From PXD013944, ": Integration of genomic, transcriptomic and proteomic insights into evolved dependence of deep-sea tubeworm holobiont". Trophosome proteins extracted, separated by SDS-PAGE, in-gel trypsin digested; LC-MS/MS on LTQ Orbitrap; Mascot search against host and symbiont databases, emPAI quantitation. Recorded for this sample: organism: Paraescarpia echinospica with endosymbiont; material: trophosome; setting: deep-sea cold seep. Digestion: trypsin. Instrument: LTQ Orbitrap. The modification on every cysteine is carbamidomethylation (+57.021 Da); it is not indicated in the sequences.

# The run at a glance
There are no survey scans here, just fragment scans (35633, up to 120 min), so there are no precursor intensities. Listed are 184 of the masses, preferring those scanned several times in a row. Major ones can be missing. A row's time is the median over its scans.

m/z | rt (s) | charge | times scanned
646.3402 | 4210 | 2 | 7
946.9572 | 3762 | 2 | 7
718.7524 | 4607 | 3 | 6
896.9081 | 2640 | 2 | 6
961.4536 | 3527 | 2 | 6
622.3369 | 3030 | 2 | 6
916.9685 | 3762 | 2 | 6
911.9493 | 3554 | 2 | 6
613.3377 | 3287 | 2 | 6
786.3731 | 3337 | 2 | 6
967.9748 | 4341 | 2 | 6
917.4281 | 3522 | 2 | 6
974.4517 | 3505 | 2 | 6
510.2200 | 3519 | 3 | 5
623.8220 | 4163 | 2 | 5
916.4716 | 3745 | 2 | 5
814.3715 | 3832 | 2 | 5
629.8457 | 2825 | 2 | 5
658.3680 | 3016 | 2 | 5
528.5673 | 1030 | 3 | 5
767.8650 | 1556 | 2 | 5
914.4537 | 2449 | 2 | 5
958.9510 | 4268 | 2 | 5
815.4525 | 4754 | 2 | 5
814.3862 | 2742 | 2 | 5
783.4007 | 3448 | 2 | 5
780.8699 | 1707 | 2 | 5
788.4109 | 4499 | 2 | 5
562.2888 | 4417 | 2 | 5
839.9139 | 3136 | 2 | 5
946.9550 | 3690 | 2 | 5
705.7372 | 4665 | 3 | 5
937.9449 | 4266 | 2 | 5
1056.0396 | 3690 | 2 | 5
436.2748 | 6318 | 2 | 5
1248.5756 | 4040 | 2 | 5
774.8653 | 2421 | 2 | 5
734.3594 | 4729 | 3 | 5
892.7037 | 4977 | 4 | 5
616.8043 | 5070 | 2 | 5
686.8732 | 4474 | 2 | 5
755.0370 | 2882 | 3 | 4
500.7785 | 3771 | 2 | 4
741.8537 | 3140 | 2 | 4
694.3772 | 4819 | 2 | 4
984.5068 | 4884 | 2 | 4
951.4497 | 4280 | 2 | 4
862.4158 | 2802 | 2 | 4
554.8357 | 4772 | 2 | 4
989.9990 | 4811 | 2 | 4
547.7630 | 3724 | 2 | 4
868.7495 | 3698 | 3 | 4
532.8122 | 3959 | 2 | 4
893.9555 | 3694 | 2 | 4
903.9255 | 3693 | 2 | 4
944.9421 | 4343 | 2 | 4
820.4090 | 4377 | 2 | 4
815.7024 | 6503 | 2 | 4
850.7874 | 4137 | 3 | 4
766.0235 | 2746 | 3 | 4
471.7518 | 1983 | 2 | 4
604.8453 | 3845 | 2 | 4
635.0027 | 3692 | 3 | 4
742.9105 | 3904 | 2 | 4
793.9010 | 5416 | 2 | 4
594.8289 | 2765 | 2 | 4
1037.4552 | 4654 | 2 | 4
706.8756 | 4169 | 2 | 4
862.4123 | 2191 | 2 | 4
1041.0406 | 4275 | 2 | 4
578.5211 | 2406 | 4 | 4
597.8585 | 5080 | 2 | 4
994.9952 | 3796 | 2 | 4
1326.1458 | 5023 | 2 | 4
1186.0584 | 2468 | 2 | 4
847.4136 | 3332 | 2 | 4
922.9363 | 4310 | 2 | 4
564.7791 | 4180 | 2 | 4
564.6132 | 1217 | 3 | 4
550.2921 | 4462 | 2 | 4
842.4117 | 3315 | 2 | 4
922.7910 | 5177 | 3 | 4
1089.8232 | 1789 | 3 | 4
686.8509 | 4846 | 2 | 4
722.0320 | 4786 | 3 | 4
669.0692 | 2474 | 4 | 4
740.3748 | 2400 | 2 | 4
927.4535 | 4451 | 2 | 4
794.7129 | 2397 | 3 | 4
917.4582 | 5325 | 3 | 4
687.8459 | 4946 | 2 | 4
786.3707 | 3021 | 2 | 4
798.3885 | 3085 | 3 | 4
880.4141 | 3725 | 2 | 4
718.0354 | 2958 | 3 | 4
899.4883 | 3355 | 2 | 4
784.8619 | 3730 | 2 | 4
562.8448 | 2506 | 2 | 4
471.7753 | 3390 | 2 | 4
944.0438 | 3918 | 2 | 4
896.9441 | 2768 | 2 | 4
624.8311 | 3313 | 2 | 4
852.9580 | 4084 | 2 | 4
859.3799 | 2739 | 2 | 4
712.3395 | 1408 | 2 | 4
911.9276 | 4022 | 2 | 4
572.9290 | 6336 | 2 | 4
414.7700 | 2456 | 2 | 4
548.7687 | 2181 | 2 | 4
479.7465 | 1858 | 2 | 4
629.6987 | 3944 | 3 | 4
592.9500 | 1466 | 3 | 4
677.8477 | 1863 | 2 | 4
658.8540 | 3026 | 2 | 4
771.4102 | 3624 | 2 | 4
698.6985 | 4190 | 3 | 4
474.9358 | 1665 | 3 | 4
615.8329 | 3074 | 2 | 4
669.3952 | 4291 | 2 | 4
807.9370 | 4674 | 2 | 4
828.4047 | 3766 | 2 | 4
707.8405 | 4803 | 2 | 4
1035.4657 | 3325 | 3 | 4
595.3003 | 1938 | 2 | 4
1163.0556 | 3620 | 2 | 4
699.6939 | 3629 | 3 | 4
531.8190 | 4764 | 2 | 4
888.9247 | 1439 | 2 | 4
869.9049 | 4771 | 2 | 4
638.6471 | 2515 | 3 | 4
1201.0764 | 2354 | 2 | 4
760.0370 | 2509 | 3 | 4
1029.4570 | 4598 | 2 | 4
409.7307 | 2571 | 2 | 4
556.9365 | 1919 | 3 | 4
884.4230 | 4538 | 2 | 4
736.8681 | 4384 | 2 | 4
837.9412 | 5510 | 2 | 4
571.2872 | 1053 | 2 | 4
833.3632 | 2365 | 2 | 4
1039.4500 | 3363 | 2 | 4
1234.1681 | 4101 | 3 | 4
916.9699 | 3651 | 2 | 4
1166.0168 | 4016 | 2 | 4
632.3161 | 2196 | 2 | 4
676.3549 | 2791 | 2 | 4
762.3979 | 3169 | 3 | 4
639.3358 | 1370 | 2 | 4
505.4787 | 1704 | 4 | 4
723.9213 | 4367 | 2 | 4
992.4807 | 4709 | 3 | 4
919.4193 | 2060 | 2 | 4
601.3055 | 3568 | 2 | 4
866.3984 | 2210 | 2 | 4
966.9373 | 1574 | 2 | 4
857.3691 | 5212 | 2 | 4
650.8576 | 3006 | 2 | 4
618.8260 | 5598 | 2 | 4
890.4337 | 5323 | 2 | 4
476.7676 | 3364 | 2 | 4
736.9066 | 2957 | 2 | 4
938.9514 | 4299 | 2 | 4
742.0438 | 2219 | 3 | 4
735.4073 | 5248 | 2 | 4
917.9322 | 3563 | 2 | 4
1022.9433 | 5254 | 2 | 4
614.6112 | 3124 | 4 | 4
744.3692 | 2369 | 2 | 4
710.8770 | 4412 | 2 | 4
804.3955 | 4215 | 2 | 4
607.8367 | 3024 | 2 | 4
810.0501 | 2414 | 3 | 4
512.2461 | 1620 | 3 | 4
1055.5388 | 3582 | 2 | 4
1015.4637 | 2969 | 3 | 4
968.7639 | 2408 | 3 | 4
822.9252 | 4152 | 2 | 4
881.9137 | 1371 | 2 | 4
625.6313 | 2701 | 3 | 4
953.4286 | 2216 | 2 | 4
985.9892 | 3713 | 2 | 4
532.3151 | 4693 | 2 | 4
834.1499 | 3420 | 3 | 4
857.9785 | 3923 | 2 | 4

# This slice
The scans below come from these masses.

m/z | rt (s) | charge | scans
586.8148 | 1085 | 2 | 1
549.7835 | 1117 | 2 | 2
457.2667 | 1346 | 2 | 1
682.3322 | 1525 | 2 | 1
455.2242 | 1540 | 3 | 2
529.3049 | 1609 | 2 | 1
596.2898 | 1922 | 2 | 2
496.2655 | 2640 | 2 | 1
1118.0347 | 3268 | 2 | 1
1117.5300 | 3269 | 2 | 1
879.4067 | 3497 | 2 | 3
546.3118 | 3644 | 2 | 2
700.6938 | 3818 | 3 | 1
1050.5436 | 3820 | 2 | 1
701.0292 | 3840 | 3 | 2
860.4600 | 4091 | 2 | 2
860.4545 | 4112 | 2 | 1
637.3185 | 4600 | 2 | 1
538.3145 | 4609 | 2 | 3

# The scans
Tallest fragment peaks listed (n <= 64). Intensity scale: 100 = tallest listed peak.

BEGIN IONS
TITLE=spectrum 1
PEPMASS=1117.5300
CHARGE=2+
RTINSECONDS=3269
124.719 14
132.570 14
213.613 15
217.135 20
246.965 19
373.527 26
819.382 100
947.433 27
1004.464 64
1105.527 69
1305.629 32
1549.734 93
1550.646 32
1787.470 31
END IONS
Assigned peaks: 819.38 y8+ | 1549.73 y15+ | 1105.53 y11+ | 1004.46 y10+ | 1305.63 y13+ | 947.43 y9+
Interpretation: ISEPGNSPFSLTGQPSACGTAR 90%

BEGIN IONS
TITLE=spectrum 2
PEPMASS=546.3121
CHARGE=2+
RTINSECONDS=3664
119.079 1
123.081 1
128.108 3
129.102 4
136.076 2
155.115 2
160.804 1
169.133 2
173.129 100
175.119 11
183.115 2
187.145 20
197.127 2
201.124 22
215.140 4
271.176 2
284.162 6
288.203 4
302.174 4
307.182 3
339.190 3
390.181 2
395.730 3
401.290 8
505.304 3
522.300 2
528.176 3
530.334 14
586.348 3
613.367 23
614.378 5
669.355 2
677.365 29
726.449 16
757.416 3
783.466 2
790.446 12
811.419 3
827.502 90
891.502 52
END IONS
Assigned peaks: 173.13 a2+ | 827.50 y7-CH4SO+ | 891.50 y7+ | 677.37 y5+ | 613.37 y5-CH4SO+ | 201.12 b2+ | 187.15 TL-CO internal | 530.33 y4+ | 790.45 y6+ | 175.12 y1+ | 401.29 y3+ | 284.16 b3-H2O+ | 302.17 b3+ | 288.20 y2+ | 215.14 TL internal | 339.19 y5++ | 395.73 y6++ | 271.18 y2-NH3+ | 183.12 b2-H2O+
Interpretation: TVTLM(ox)ELIR 99%

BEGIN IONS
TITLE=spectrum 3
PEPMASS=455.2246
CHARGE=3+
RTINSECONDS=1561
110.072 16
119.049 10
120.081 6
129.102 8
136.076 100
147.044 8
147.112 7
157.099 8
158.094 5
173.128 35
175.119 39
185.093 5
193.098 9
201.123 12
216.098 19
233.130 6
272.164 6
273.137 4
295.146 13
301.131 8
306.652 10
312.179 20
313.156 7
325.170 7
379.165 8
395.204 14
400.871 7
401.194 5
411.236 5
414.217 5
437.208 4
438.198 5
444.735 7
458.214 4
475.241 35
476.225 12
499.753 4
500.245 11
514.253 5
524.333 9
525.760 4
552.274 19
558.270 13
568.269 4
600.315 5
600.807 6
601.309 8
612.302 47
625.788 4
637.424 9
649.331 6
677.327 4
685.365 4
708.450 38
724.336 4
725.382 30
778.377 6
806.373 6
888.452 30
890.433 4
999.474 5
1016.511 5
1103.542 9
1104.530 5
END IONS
Assigned peaks: 136.08 Y immonium | 612.30 y4+ | 175.12 y1+ | 475.24 y3+ | 725.38 y5+ | 888.45 y6+ | 312.18 y2+ | 216.10 SQ internal | 552.27 y8++ | 110.07 H immonium | 500.25 y7-NH3++ | 306.65 y4++ | 1103.54 y8+ | 157.10 PS-CO internal | 379.17 SQY internal | 301.13 HY internal | 601.31 y9++ isotope | 400.87 y9+++ | 600.81 y9++ | 233.13 a2+ | 185.09 PS internal | 158.09 y1-NH3+ | 1016.51 y7+ | 414.22 YLH internal | 999.47 y7-NH3+ | 458.21 y3-NH3+ | 273.14 HY-CO internal
Interpretation: YPSQYLHYHR 99%

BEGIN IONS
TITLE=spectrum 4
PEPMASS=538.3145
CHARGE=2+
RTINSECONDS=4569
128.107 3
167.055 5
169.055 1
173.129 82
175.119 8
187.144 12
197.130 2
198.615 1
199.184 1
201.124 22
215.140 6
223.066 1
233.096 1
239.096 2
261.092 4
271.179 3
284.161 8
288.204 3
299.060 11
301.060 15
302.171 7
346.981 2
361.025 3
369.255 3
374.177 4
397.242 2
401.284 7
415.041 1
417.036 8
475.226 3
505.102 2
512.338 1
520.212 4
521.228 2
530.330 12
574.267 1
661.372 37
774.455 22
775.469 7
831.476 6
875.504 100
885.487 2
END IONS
Relative to scan 2, the neutral mass is about 16.00 Da lighter. The peaks in common include that scan's b2+, b3+, y1+, y2+, y3+ and y4+. Shifted by that mass: that scan's y5+ to 661.37, y6+ to 774.46, y7+ to 875.50.
Assigned peaks: 875.50 y7+ | 173.13 a2+ | 661.37 y5+ | 774.46 y6+ | 201.12 b2+ | 530.33 y4+ | 187.14 TL-CO internal | 284.16 b3-H2O+ | 175.12 y1+ | 401.28 y3+ | 302.17 b3+ | 215.14 TL internal | 374.18 LME internal | 261.09 ME internal | 288.20 y2+ | 475.23 TLME internal | 271.18 y2-NH3+ | 397.24 b4-H2O+ | 197.13 TL-H2O internal | 233.10 ME-CO internal
Interpretation: TVTLMELIR 99%

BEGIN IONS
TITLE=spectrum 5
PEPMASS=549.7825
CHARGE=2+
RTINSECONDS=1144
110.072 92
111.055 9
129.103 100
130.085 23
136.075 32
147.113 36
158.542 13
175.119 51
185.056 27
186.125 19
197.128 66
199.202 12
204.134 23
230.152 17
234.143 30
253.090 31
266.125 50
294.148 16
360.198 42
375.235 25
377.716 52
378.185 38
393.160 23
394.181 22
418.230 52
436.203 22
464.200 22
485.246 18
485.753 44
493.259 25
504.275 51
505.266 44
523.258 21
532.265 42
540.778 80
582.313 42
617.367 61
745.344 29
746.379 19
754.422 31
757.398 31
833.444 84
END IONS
Assigned peaks: 129.10 y1-H2O+ | 110.07 H immonium | 833.44 y9+ | 540.78 parent-H2O++ | 418.23 y4+ | 266.13 b3+ | 505.27 y5+ | 485.75 y10++ | 147.11 y1+ | 234.14 y2+ | 493.26 b6+ | 130.09 y1-NH3+ | 394.18 b5+ | 111.06 b2-H2O+
Interpretation: AGHGAVTSPSSK 99%

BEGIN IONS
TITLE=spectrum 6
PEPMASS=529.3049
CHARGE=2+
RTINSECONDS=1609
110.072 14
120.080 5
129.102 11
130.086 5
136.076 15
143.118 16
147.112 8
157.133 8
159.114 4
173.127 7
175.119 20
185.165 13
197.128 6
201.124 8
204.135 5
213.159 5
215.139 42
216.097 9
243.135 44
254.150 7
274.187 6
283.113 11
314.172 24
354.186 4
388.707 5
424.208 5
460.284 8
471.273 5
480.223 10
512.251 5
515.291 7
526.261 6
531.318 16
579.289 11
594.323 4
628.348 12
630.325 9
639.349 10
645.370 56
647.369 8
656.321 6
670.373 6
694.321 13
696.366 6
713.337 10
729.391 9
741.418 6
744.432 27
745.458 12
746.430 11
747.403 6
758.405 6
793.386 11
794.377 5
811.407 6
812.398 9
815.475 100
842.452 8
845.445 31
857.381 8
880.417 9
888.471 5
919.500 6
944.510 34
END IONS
Assigned peaks: 815.48 y8+ | 645.37 y6+ | 243.14 b2+ | 215.14 a2+ | 944.51 y9+ | 744.43 y7+ | 314.17 b3+ | 175.12 y1+ | 531.32 y5+ | 628.35 y6-NH3+ | 460.28 y4+ | 274.19 y2+
Interpretation: IEAVNASVVR 99%

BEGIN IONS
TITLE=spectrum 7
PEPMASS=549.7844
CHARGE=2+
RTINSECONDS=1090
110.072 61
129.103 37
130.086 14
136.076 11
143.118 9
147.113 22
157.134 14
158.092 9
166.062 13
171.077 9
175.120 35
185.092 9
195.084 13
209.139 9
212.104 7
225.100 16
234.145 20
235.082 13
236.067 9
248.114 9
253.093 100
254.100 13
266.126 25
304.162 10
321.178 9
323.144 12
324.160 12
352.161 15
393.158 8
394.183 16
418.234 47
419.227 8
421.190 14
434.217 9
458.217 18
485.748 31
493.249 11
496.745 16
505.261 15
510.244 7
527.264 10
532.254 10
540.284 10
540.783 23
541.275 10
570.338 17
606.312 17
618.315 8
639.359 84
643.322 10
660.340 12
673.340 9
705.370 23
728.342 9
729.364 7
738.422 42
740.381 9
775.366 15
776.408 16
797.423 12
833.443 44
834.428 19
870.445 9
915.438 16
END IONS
The same precursor as scan 5. Recurring here: that scan's b5+, b6+, y1+, y2+, y4+, y5+, y9+ and y10++.
Assigned peaks: 110.07 H immonium | 418.23 y4+ | 833.44 y9+ | 129.10 y1-H2O+ | 485.75 y10++ | 266.13 b3+ | 705.37 y7+ | 540.78 parent-H2O++ | 147.11 y1+ | 234.15 y2+ | 606.31 y6+ | 394.18 b5+ | 776.41 y8+ | 505.26 y5+ | 130.09 y1-NH3+ | 323.14 b4+ | 493.25 b6+ | 541.28 parent-NH3++ | 248.11 b3-H2O+ | 321.18 y3+
Interpretation: AGHGAVTSPSSK 99%

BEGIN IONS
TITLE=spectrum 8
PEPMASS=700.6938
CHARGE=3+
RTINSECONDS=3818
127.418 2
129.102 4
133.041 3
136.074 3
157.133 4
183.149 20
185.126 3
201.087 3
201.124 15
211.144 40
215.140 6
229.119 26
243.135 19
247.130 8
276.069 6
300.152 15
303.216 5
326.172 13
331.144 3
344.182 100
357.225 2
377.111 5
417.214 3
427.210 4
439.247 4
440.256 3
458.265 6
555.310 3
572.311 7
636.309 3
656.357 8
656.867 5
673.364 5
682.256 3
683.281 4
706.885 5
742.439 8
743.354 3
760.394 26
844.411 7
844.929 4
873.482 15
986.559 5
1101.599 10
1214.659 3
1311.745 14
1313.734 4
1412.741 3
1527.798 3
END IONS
Assigned peaks: 760.39 y7+ | 229.12 b2+ | 201.12 a2+ | 873.48 y8+ | 300.15 b3+ | 1311.75 y12+ | 326.17 PID internal | 1101.60 y10+ | 656.36 y12++ | 844.41 y15++ | 572.31 y5+ | 706.89 y13++ | 986.56 y9+ | 673.36 y6+ | 377.11 CDT internal | 303.22 y2+ | 129.10 y1-H2O+ | 1527.80 y14+ | 1214.66 y11+ | 743.35 y7-NH3+ | 133.04 C(cam) immonium
Interpretation: VEALCDTPIDIISTGPDRK 99%

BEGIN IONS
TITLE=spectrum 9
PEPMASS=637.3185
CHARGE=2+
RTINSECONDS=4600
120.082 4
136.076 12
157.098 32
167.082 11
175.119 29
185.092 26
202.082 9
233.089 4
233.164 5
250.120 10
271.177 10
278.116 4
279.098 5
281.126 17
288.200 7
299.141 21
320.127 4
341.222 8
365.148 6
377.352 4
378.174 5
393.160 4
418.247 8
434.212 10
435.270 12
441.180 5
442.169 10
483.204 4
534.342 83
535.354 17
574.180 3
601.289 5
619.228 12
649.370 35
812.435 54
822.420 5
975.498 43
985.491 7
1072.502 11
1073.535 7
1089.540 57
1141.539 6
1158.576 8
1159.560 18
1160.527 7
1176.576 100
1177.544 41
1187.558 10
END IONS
Assigned peaks: 1176.58 y9+ | 534.34 y4+ | 1089.54 y8+ | 812.44 y6+ | 975.50 y7+ | 649.37 y5+ | 157.10 a2+ | 175.12 y1+ | 185.09 b2+ | 299.14 b3+ | 1159.56 y9-NH3+ | 281.13 b3-H2O+ | 435.27 y3+ | 136.08 Y immonium | 1072.50 y8-NH3+ | 167.08 b2-H2O+ | 271.18 y2-NH3+ | 250.12 NY-CO internal | 202.08 SN internal | 418.25 y3-NH3+ | 1158.58 y9-H2O+ | 288.20 y2+ | 365.15 SNY internal | 441.18 NYY internal | 279.10 YD internal | 278.12 NY internal | 120.08 F immonium
Interpretation: PSNYYDVFIR 99%

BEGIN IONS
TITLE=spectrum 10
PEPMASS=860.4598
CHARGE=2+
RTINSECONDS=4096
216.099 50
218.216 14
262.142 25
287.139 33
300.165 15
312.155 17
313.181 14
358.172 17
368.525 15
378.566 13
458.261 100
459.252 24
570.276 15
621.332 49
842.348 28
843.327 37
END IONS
Assigned peaks: 458.26 y4+ | 216.10 b2+ | 621.33 y5+ | 287.14 b3+ | 262.14 y2+ | 358.17 b4+
Interpretation: NTAAETVAQIVYPVDK via the M+1 peak 90%

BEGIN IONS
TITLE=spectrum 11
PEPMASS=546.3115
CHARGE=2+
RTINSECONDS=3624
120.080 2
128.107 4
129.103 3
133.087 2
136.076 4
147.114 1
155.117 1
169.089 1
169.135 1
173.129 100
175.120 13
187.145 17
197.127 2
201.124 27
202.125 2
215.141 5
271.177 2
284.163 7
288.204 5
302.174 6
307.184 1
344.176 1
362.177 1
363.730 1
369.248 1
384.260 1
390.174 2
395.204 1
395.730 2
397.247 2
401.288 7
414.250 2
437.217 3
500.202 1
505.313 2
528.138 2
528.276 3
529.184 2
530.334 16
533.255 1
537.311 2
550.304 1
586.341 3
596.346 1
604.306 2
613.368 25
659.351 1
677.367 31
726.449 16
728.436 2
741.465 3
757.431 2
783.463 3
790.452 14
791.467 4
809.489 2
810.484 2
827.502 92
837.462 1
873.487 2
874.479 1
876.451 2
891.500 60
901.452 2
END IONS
Same precursor as scan 2. Recurring here: that scan's y1+, y2+, y3+, y4+, y5+, y6+, y6++ and y7+.
Assigned peaks: 173.13 a2+ | 827.50 y7-CH4SO+ | 891.50 y7+ | 677.37 y5+ | 201.12 b2+ | 613.37 y5-CH4SO+ | 187.15 TL-CO internal | 726.45 y6-CH4SO+ | 530.33 y4+ | 790.45 y6+ | 175.12 y1+ | 401.29 y3+ | 284.16 b3-H2O+ | 302.17 b3+ | 288.20 y2+ | 215.14 TL internal | 873.49 y7-H2O+ | 537.31 parent-H2O++ | 395.73 y6++ | 390.17 LM(ox)E internal | 397.25 b4-H2O+ | 197.13 TL-H2O internal | 271.18 y2-NH3+ | 363.73 y6-CH4SO++ | 384.26 y3-NH3+ | 362.18 TLM(ox) internal | 874.48 y7-NH3+ | 659.35 y5-H2O+
Interpretation: TVTLM(ox)ELIR 99%

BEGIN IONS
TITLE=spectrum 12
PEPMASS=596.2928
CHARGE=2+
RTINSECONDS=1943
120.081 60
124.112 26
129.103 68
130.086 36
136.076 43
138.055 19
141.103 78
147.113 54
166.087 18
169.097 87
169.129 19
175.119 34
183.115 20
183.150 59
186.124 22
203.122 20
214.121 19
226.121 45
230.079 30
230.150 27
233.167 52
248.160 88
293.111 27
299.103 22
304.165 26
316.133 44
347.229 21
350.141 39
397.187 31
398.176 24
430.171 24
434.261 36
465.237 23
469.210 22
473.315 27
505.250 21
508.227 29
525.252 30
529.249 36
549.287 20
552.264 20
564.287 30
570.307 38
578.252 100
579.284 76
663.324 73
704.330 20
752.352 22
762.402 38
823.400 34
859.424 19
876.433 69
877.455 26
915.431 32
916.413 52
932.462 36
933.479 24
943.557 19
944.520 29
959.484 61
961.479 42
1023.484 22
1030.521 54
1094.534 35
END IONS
Assigned peaks: 248.16 y2+ | 169.10 b2+ | 141.10 a2+ | 663.32 y6+ | 876.43 y8+ | 129.10 y1-H2O+ | 959.48 y9-CH4SO+ | 1030.52 y10-CH4SO+ | 147.11 y1+ | 316.13 b3+ | 762.40 y7+ | 529.25 b5+ | 434.26 y4+ | 130.09 y1-NH3+ | 1094.53 y10+ | 564.29 parent-CH4SO++ | 230.15 y2-H2O+ | 430.17 b4+ | 1023.48 y9+ | 347.23 y3+ | 549.29 y5+ | 859.42 y8-NH3+
Interpretation: PAM(ox)NVNDSVTK 90%

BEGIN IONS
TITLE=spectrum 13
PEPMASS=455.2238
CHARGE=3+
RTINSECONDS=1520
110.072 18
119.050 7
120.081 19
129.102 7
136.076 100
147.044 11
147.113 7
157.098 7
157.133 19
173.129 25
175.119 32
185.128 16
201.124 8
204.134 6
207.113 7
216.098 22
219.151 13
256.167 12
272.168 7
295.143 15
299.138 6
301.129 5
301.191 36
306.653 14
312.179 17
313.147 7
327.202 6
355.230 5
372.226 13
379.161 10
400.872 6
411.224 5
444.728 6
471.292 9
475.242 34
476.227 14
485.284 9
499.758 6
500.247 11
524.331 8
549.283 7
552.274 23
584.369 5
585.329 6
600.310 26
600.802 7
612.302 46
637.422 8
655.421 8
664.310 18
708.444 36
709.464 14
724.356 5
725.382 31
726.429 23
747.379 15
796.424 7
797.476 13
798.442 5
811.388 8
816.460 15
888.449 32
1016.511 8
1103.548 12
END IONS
Same precursor as scan 3. The peaks in common include that scan's y4++, y5+, y6+, y7+, y8+, y8++, y9++ and y9+++.
Assigned peaks: 136.08 Y immonium | 612.30 y4+ | 475.24 y3+ | 888.45 y6+ | 175.12 y1+ | 725.38 y5+ | 552.27 y8++ | 216.10 SQ internal | 110.07 H immonium | 312.18 y2+ | 306.65 y4++ | 1103.55 y8+ | 500.25 y7-NH3++ | 379.16 SQY internal | 1016.51 y7+ | 600.80 y9++ | 400.87 y9+++ | 444.73 y6++ | 301.13 HY internal
Interpretation: YPSQYLHYHR 99%

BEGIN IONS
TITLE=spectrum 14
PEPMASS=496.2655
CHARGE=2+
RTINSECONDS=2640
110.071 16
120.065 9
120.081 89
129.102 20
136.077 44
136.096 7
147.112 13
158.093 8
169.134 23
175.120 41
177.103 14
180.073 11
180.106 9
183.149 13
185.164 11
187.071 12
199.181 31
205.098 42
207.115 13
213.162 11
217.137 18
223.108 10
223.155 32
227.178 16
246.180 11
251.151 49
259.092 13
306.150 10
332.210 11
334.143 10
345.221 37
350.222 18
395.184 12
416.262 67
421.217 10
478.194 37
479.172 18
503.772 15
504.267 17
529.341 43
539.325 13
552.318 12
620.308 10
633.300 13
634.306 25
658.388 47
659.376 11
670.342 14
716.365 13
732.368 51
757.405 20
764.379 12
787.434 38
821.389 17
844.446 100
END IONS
Assigned peaks: 844.45 y8+ | 120.08 F immonium | 416.26 y4+ | 658.39 y6+ | 529.34 y5+ | 205.10 b2+ | 175.12 y1+ | 787.43 y7+ | 345.22 y3+ | 177.10 a2+ | 259.09 EE internal | 187.07 GE internal | 306.15 a3+ | 334.14 b3+ | 158.09 y1-NH3+
Interpretation: FGEEIAGIR 99%

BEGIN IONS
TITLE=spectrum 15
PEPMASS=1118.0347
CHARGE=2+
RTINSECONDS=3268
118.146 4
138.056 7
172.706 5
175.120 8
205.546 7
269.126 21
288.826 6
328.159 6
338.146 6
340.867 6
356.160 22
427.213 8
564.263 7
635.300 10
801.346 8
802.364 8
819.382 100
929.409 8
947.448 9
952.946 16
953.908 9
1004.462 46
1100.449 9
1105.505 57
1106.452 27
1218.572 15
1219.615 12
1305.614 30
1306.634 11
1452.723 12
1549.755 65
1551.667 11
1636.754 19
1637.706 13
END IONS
Assigned peaks: 819.38 y8+ | 1549.76 y15+ | 1105.51 y11+ | 1004.46 y10+ | 1305.61 y13+ | 356.16 PGNS internal | 269.13 PGN internal | 1636.75 y16+ | 952.95 y19++ | 1218.57 y12+ | 635.30 y6+ | 947.45 y9+ | 802.36 y8-NH3+ | 427.21 b4+ | 175.12 y1+ | 929.41 y9-H2O+ | 564.26 y5+
Interpretation: ISEPGNSPFSLTGQPSACGTAR via the M+1 peak 99%

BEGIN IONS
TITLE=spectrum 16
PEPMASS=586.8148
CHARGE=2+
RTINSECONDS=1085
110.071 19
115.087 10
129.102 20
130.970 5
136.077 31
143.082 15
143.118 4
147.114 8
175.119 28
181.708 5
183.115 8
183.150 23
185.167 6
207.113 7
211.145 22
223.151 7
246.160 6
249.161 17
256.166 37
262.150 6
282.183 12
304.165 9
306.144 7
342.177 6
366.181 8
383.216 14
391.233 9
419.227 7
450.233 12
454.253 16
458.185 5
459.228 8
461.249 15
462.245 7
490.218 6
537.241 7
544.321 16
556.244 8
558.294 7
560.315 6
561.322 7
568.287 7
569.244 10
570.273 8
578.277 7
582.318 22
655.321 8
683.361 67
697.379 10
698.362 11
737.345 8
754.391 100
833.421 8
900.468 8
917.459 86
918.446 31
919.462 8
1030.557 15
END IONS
Assigned peaks: 754.39 y7+ | 917.46 y8+ | 683.36 y6+ | 256.17 b3+ | 136.08 Y immonium | 175.12 y1+ | 582.32 y5+ | 110.07 H immonium | 454.25 y4+ | 143.08 b2+ | 1030.56 y9+ | 383.22 y3+ | 450.23 y8-H2O++ | 115.09 a2+ | 391.23 a4+ | 366.18 y3-NH3+ | 459.23 y8++ | 419.23 b4+ | 246.16 y2+ | 342.18 y6++
Interpretation: AALYATQAHAR 99%

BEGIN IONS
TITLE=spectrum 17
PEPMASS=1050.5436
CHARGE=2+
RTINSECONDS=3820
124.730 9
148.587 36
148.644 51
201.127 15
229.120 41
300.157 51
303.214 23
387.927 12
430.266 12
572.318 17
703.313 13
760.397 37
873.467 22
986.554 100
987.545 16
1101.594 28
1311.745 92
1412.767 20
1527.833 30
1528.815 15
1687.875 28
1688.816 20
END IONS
Same neutral mass as scan 8, at another charge and at about the same time. Shared peaks include that scan's b3+, y2+, y5+, y7+, y8+, y9+, y10+ and y12+.
Assigned peaks: 986.55 y9+ | 1311.75 y12+ | 300.16 b3+ | 229.12 b2+ | 760.40 y7+ | 1101.59 y10+ | 303.21 y2+ | 873.47 y8+ | 1412.77 y13+ | 572.32 y5+ | 201.13 a2+
Interpretation: VEALCDTPIDIISTGPDRK 99%

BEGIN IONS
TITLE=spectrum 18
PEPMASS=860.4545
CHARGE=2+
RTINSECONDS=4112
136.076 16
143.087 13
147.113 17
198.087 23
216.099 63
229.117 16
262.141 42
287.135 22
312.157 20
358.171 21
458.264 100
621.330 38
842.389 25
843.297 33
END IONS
Assigned peaks: 458.26 y4+ | 216.10 b2+ | 262.14 y2+ | 621.33 y5+ | 198.09 b2-H2O+ | 287.14 b3+ | 358.17 b4+ | 312.16 PVD internal | 147.11 y1+ | 136.08 Y immonium
Interpretation: NTAAETVAQIVYPVDK via the M+1 peak 90%

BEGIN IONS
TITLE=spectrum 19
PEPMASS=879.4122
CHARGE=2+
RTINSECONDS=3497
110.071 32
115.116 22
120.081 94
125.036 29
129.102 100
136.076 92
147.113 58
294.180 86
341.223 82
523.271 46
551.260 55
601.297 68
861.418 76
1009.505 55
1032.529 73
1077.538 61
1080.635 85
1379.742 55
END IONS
Assigned peaks: 129.10 y1-H2O+ | 120.08 F immonium | 136.08 Y immonium | 294.18 y2+ | 601.30 y5+ | 1077.54 y9+ | 147.11 y1+ | 551.26 b5+ | 110.07 H immonium
Interpretation: EVQGHESELFGSYFK via the M+1 peak 90%

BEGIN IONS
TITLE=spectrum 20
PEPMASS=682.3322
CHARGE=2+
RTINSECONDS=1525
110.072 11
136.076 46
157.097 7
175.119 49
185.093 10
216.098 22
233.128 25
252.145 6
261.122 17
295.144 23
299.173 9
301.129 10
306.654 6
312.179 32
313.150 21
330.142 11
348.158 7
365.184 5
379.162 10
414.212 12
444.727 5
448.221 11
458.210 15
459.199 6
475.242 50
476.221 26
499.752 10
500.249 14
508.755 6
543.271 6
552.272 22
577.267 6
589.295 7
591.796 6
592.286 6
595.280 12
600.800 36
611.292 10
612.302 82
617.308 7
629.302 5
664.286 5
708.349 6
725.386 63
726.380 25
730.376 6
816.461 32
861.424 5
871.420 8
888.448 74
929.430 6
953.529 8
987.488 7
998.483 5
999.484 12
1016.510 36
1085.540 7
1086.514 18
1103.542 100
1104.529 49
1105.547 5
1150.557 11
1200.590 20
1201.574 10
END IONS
Same neutral mass as scan 13, in a different charge state and at about the same time. The peaks in common include scan 13's y4+, y5+, y6+, y6++, y7+, y8+, y8++ and y9++.
Assigned peaks: 1103.54 y8+ | 612.30 y4+ | 888.45 y6+ | 725.39 y5+ | 475.24 y3+ | 175.12 y1+ | 136.08 Y immonium | 600.80 y9++ | 1016.51 y7+ | 312.18 y2+ | 476.22 b4+ | 233.13 a2+ | 216.10 SQ internal | 552.27 y8++ | 313.15 PSQ internal | 1200.59 y9+ | 1086.51 y8-NH3+ | 261.12 b2+ | 458.21 b4-H2O+ | 500.25 y7-NH3++ | 414.21 YLH internal | 595.28 b9++ | 999.48 y7-NH3+ | 110.07 H immonium | 448.22 a4+ | 330.14 b3-H2O+ | 185.09 PS internal | 379.16 SQY internal | 301.13 HY internal | 871.42 b7-H2O+ | 157.10 PS-CO internal | 1085.54 y8-H2O+ | 348.16 b3+ | 708.35 y5-NH3+ | 591.80 y9-H2O++ | 592.29 y9-NH3++ | 508.76 y7++ | 543.27 y8-H2O++ | 444.73 y6++
Interpretation: YPSQYLHYHR 99%

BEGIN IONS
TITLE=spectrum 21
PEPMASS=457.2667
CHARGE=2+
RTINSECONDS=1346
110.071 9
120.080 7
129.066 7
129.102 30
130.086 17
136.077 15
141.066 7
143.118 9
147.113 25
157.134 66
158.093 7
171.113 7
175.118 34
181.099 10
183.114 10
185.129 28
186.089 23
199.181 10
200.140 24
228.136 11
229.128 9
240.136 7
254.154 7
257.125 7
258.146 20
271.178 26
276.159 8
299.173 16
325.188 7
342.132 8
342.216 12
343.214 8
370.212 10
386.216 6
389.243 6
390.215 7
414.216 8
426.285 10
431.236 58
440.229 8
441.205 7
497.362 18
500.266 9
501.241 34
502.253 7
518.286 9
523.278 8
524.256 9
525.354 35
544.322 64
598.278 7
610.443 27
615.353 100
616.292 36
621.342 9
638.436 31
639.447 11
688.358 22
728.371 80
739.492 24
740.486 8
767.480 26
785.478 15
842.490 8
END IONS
Assigned peaks: 615.35 y6+ | 544.32 y5+ | 431.24 y4+ | 175.12 y1+ | 271.18 a4+ | 186.09 b3+ | 299.17 b4+ | 785.48 y8+ | 342.22 a5+ | 228.14 GGL internal | 370.21 b5+ | 229.13 y2-NH3+ | 842.49 y9+ | 414.22 y4-NH3+ | 158.09 a3+ | 257.13 GQA internal | 129.07 b2+
Interpretation: AGGLAIGQAR 99%

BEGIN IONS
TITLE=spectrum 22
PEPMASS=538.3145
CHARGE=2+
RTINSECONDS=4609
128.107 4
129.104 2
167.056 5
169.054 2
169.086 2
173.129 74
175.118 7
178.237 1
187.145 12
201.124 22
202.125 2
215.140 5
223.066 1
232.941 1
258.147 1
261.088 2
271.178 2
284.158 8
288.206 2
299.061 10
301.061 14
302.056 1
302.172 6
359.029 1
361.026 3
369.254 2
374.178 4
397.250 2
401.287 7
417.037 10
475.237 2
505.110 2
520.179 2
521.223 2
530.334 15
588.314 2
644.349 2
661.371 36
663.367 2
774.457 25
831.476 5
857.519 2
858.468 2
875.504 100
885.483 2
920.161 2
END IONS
Same precursor as scan 4. Shared peaks include scan 4's b3+, y1+, y2+, y3+, y4+, y5+, y6+ and y7+.
Assigned peaks: 875.50 y7+ | 173.13 a2+ | 661.37 y5+ | 774.46 y6+ | 201.12 b2+ | 530.33 y4+ | 187.15 TL-CO internal | 284.16 b3-H2O+ | 175.12 y1+ | 401.29 y3+ | 302.17 b3+ | 215.14 TL internal | 374.18 LME internal | 271.18 y2-NH3+ | 288.21 y2+ | 397.25 b4-H2O+ | 202.13 b2+ isotope | 858.47 y7-NH3+ | 644.35 y5-NH3+
Interpretation: TVTLMELIR 99%

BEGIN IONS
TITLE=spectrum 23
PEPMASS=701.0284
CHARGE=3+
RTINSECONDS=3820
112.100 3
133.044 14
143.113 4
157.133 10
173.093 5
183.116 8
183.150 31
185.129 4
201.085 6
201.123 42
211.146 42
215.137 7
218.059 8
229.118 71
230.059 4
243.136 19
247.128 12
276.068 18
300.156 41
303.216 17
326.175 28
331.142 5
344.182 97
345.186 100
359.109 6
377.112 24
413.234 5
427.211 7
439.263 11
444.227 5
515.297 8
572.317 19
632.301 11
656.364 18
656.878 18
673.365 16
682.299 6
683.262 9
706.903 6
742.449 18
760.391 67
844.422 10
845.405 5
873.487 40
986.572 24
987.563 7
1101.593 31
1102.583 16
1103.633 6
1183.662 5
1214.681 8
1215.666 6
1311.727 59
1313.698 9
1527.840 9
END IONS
Assigned peaks: 229.12 b2+ | 760.39 y7+ | 1311.73 y12+ | 201.12 a2+ | 211.15 PI internal | 300.16 b3+ | 873.49 y8+ | 183.15 PI-CO internal | 1101.59 y10+ | 326.18 PID internal | 986.57 y9+ | 377.11 CDT internal | 572.32 y5+ | 276.07 CD internal | 656.36 y12++ | 303.22 y2+ | 673.37 y6+ | 133.04 C(cam) immonium | 844.42 y15++ | 157.13 AL-CO internal | 1214.68 y11+ | 515.30 y4+ | 201.09 EA internal | 706.90 y13++ | 173.09 EA-CO internal | 413.23 b4+ | 185.13 AL internal
Interpretation: VEALCDTPIDIISTGPDRK via the M+1 peak 99%

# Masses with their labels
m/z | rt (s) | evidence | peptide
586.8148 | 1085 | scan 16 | AALYATQAHAR
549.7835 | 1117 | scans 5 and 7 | AGHGAVTSPSSK
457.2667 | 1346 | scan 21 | AGGLAIGQAR
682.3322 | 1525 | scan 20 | YPSQYLHYHR
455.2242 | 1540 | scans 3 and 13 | YPSQYLHYHR
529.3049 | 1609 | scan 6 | IEAVNASVVR
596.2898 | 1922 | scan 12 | PAM(ox)NVNDSVTK
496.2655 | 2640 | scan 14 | FGEEIAGIR
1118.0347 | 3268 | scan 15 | ISEPGNSPFSLTGQPSACGTAR via the M+1 peak
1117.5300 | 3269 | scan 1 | ISEPGNSPFSLTGQPSACGTAR
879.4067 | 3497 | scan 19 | EVQGHESELFGSYFK via the M+1 peak
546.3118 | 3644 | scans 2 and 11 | TVTLM(ox)ELIR
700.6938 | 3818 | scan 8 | VEALCDTPIDIISTGPDRK
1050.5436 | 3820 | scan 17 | VEALCDTPIDIISTGPDRK
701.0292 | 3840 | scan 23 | VEALCDTPIDIISTGPDRK via the M+1 peak
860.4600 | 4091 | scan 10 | NTAAETVAQIVYPVDK via the M+1 peak
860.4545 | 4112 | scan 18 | NTAAETVAQIVYPVDK via the M+1 peak
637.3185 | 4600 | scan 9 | PSNYYDVFIR
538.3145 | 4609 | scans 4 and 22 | TVTLMELIR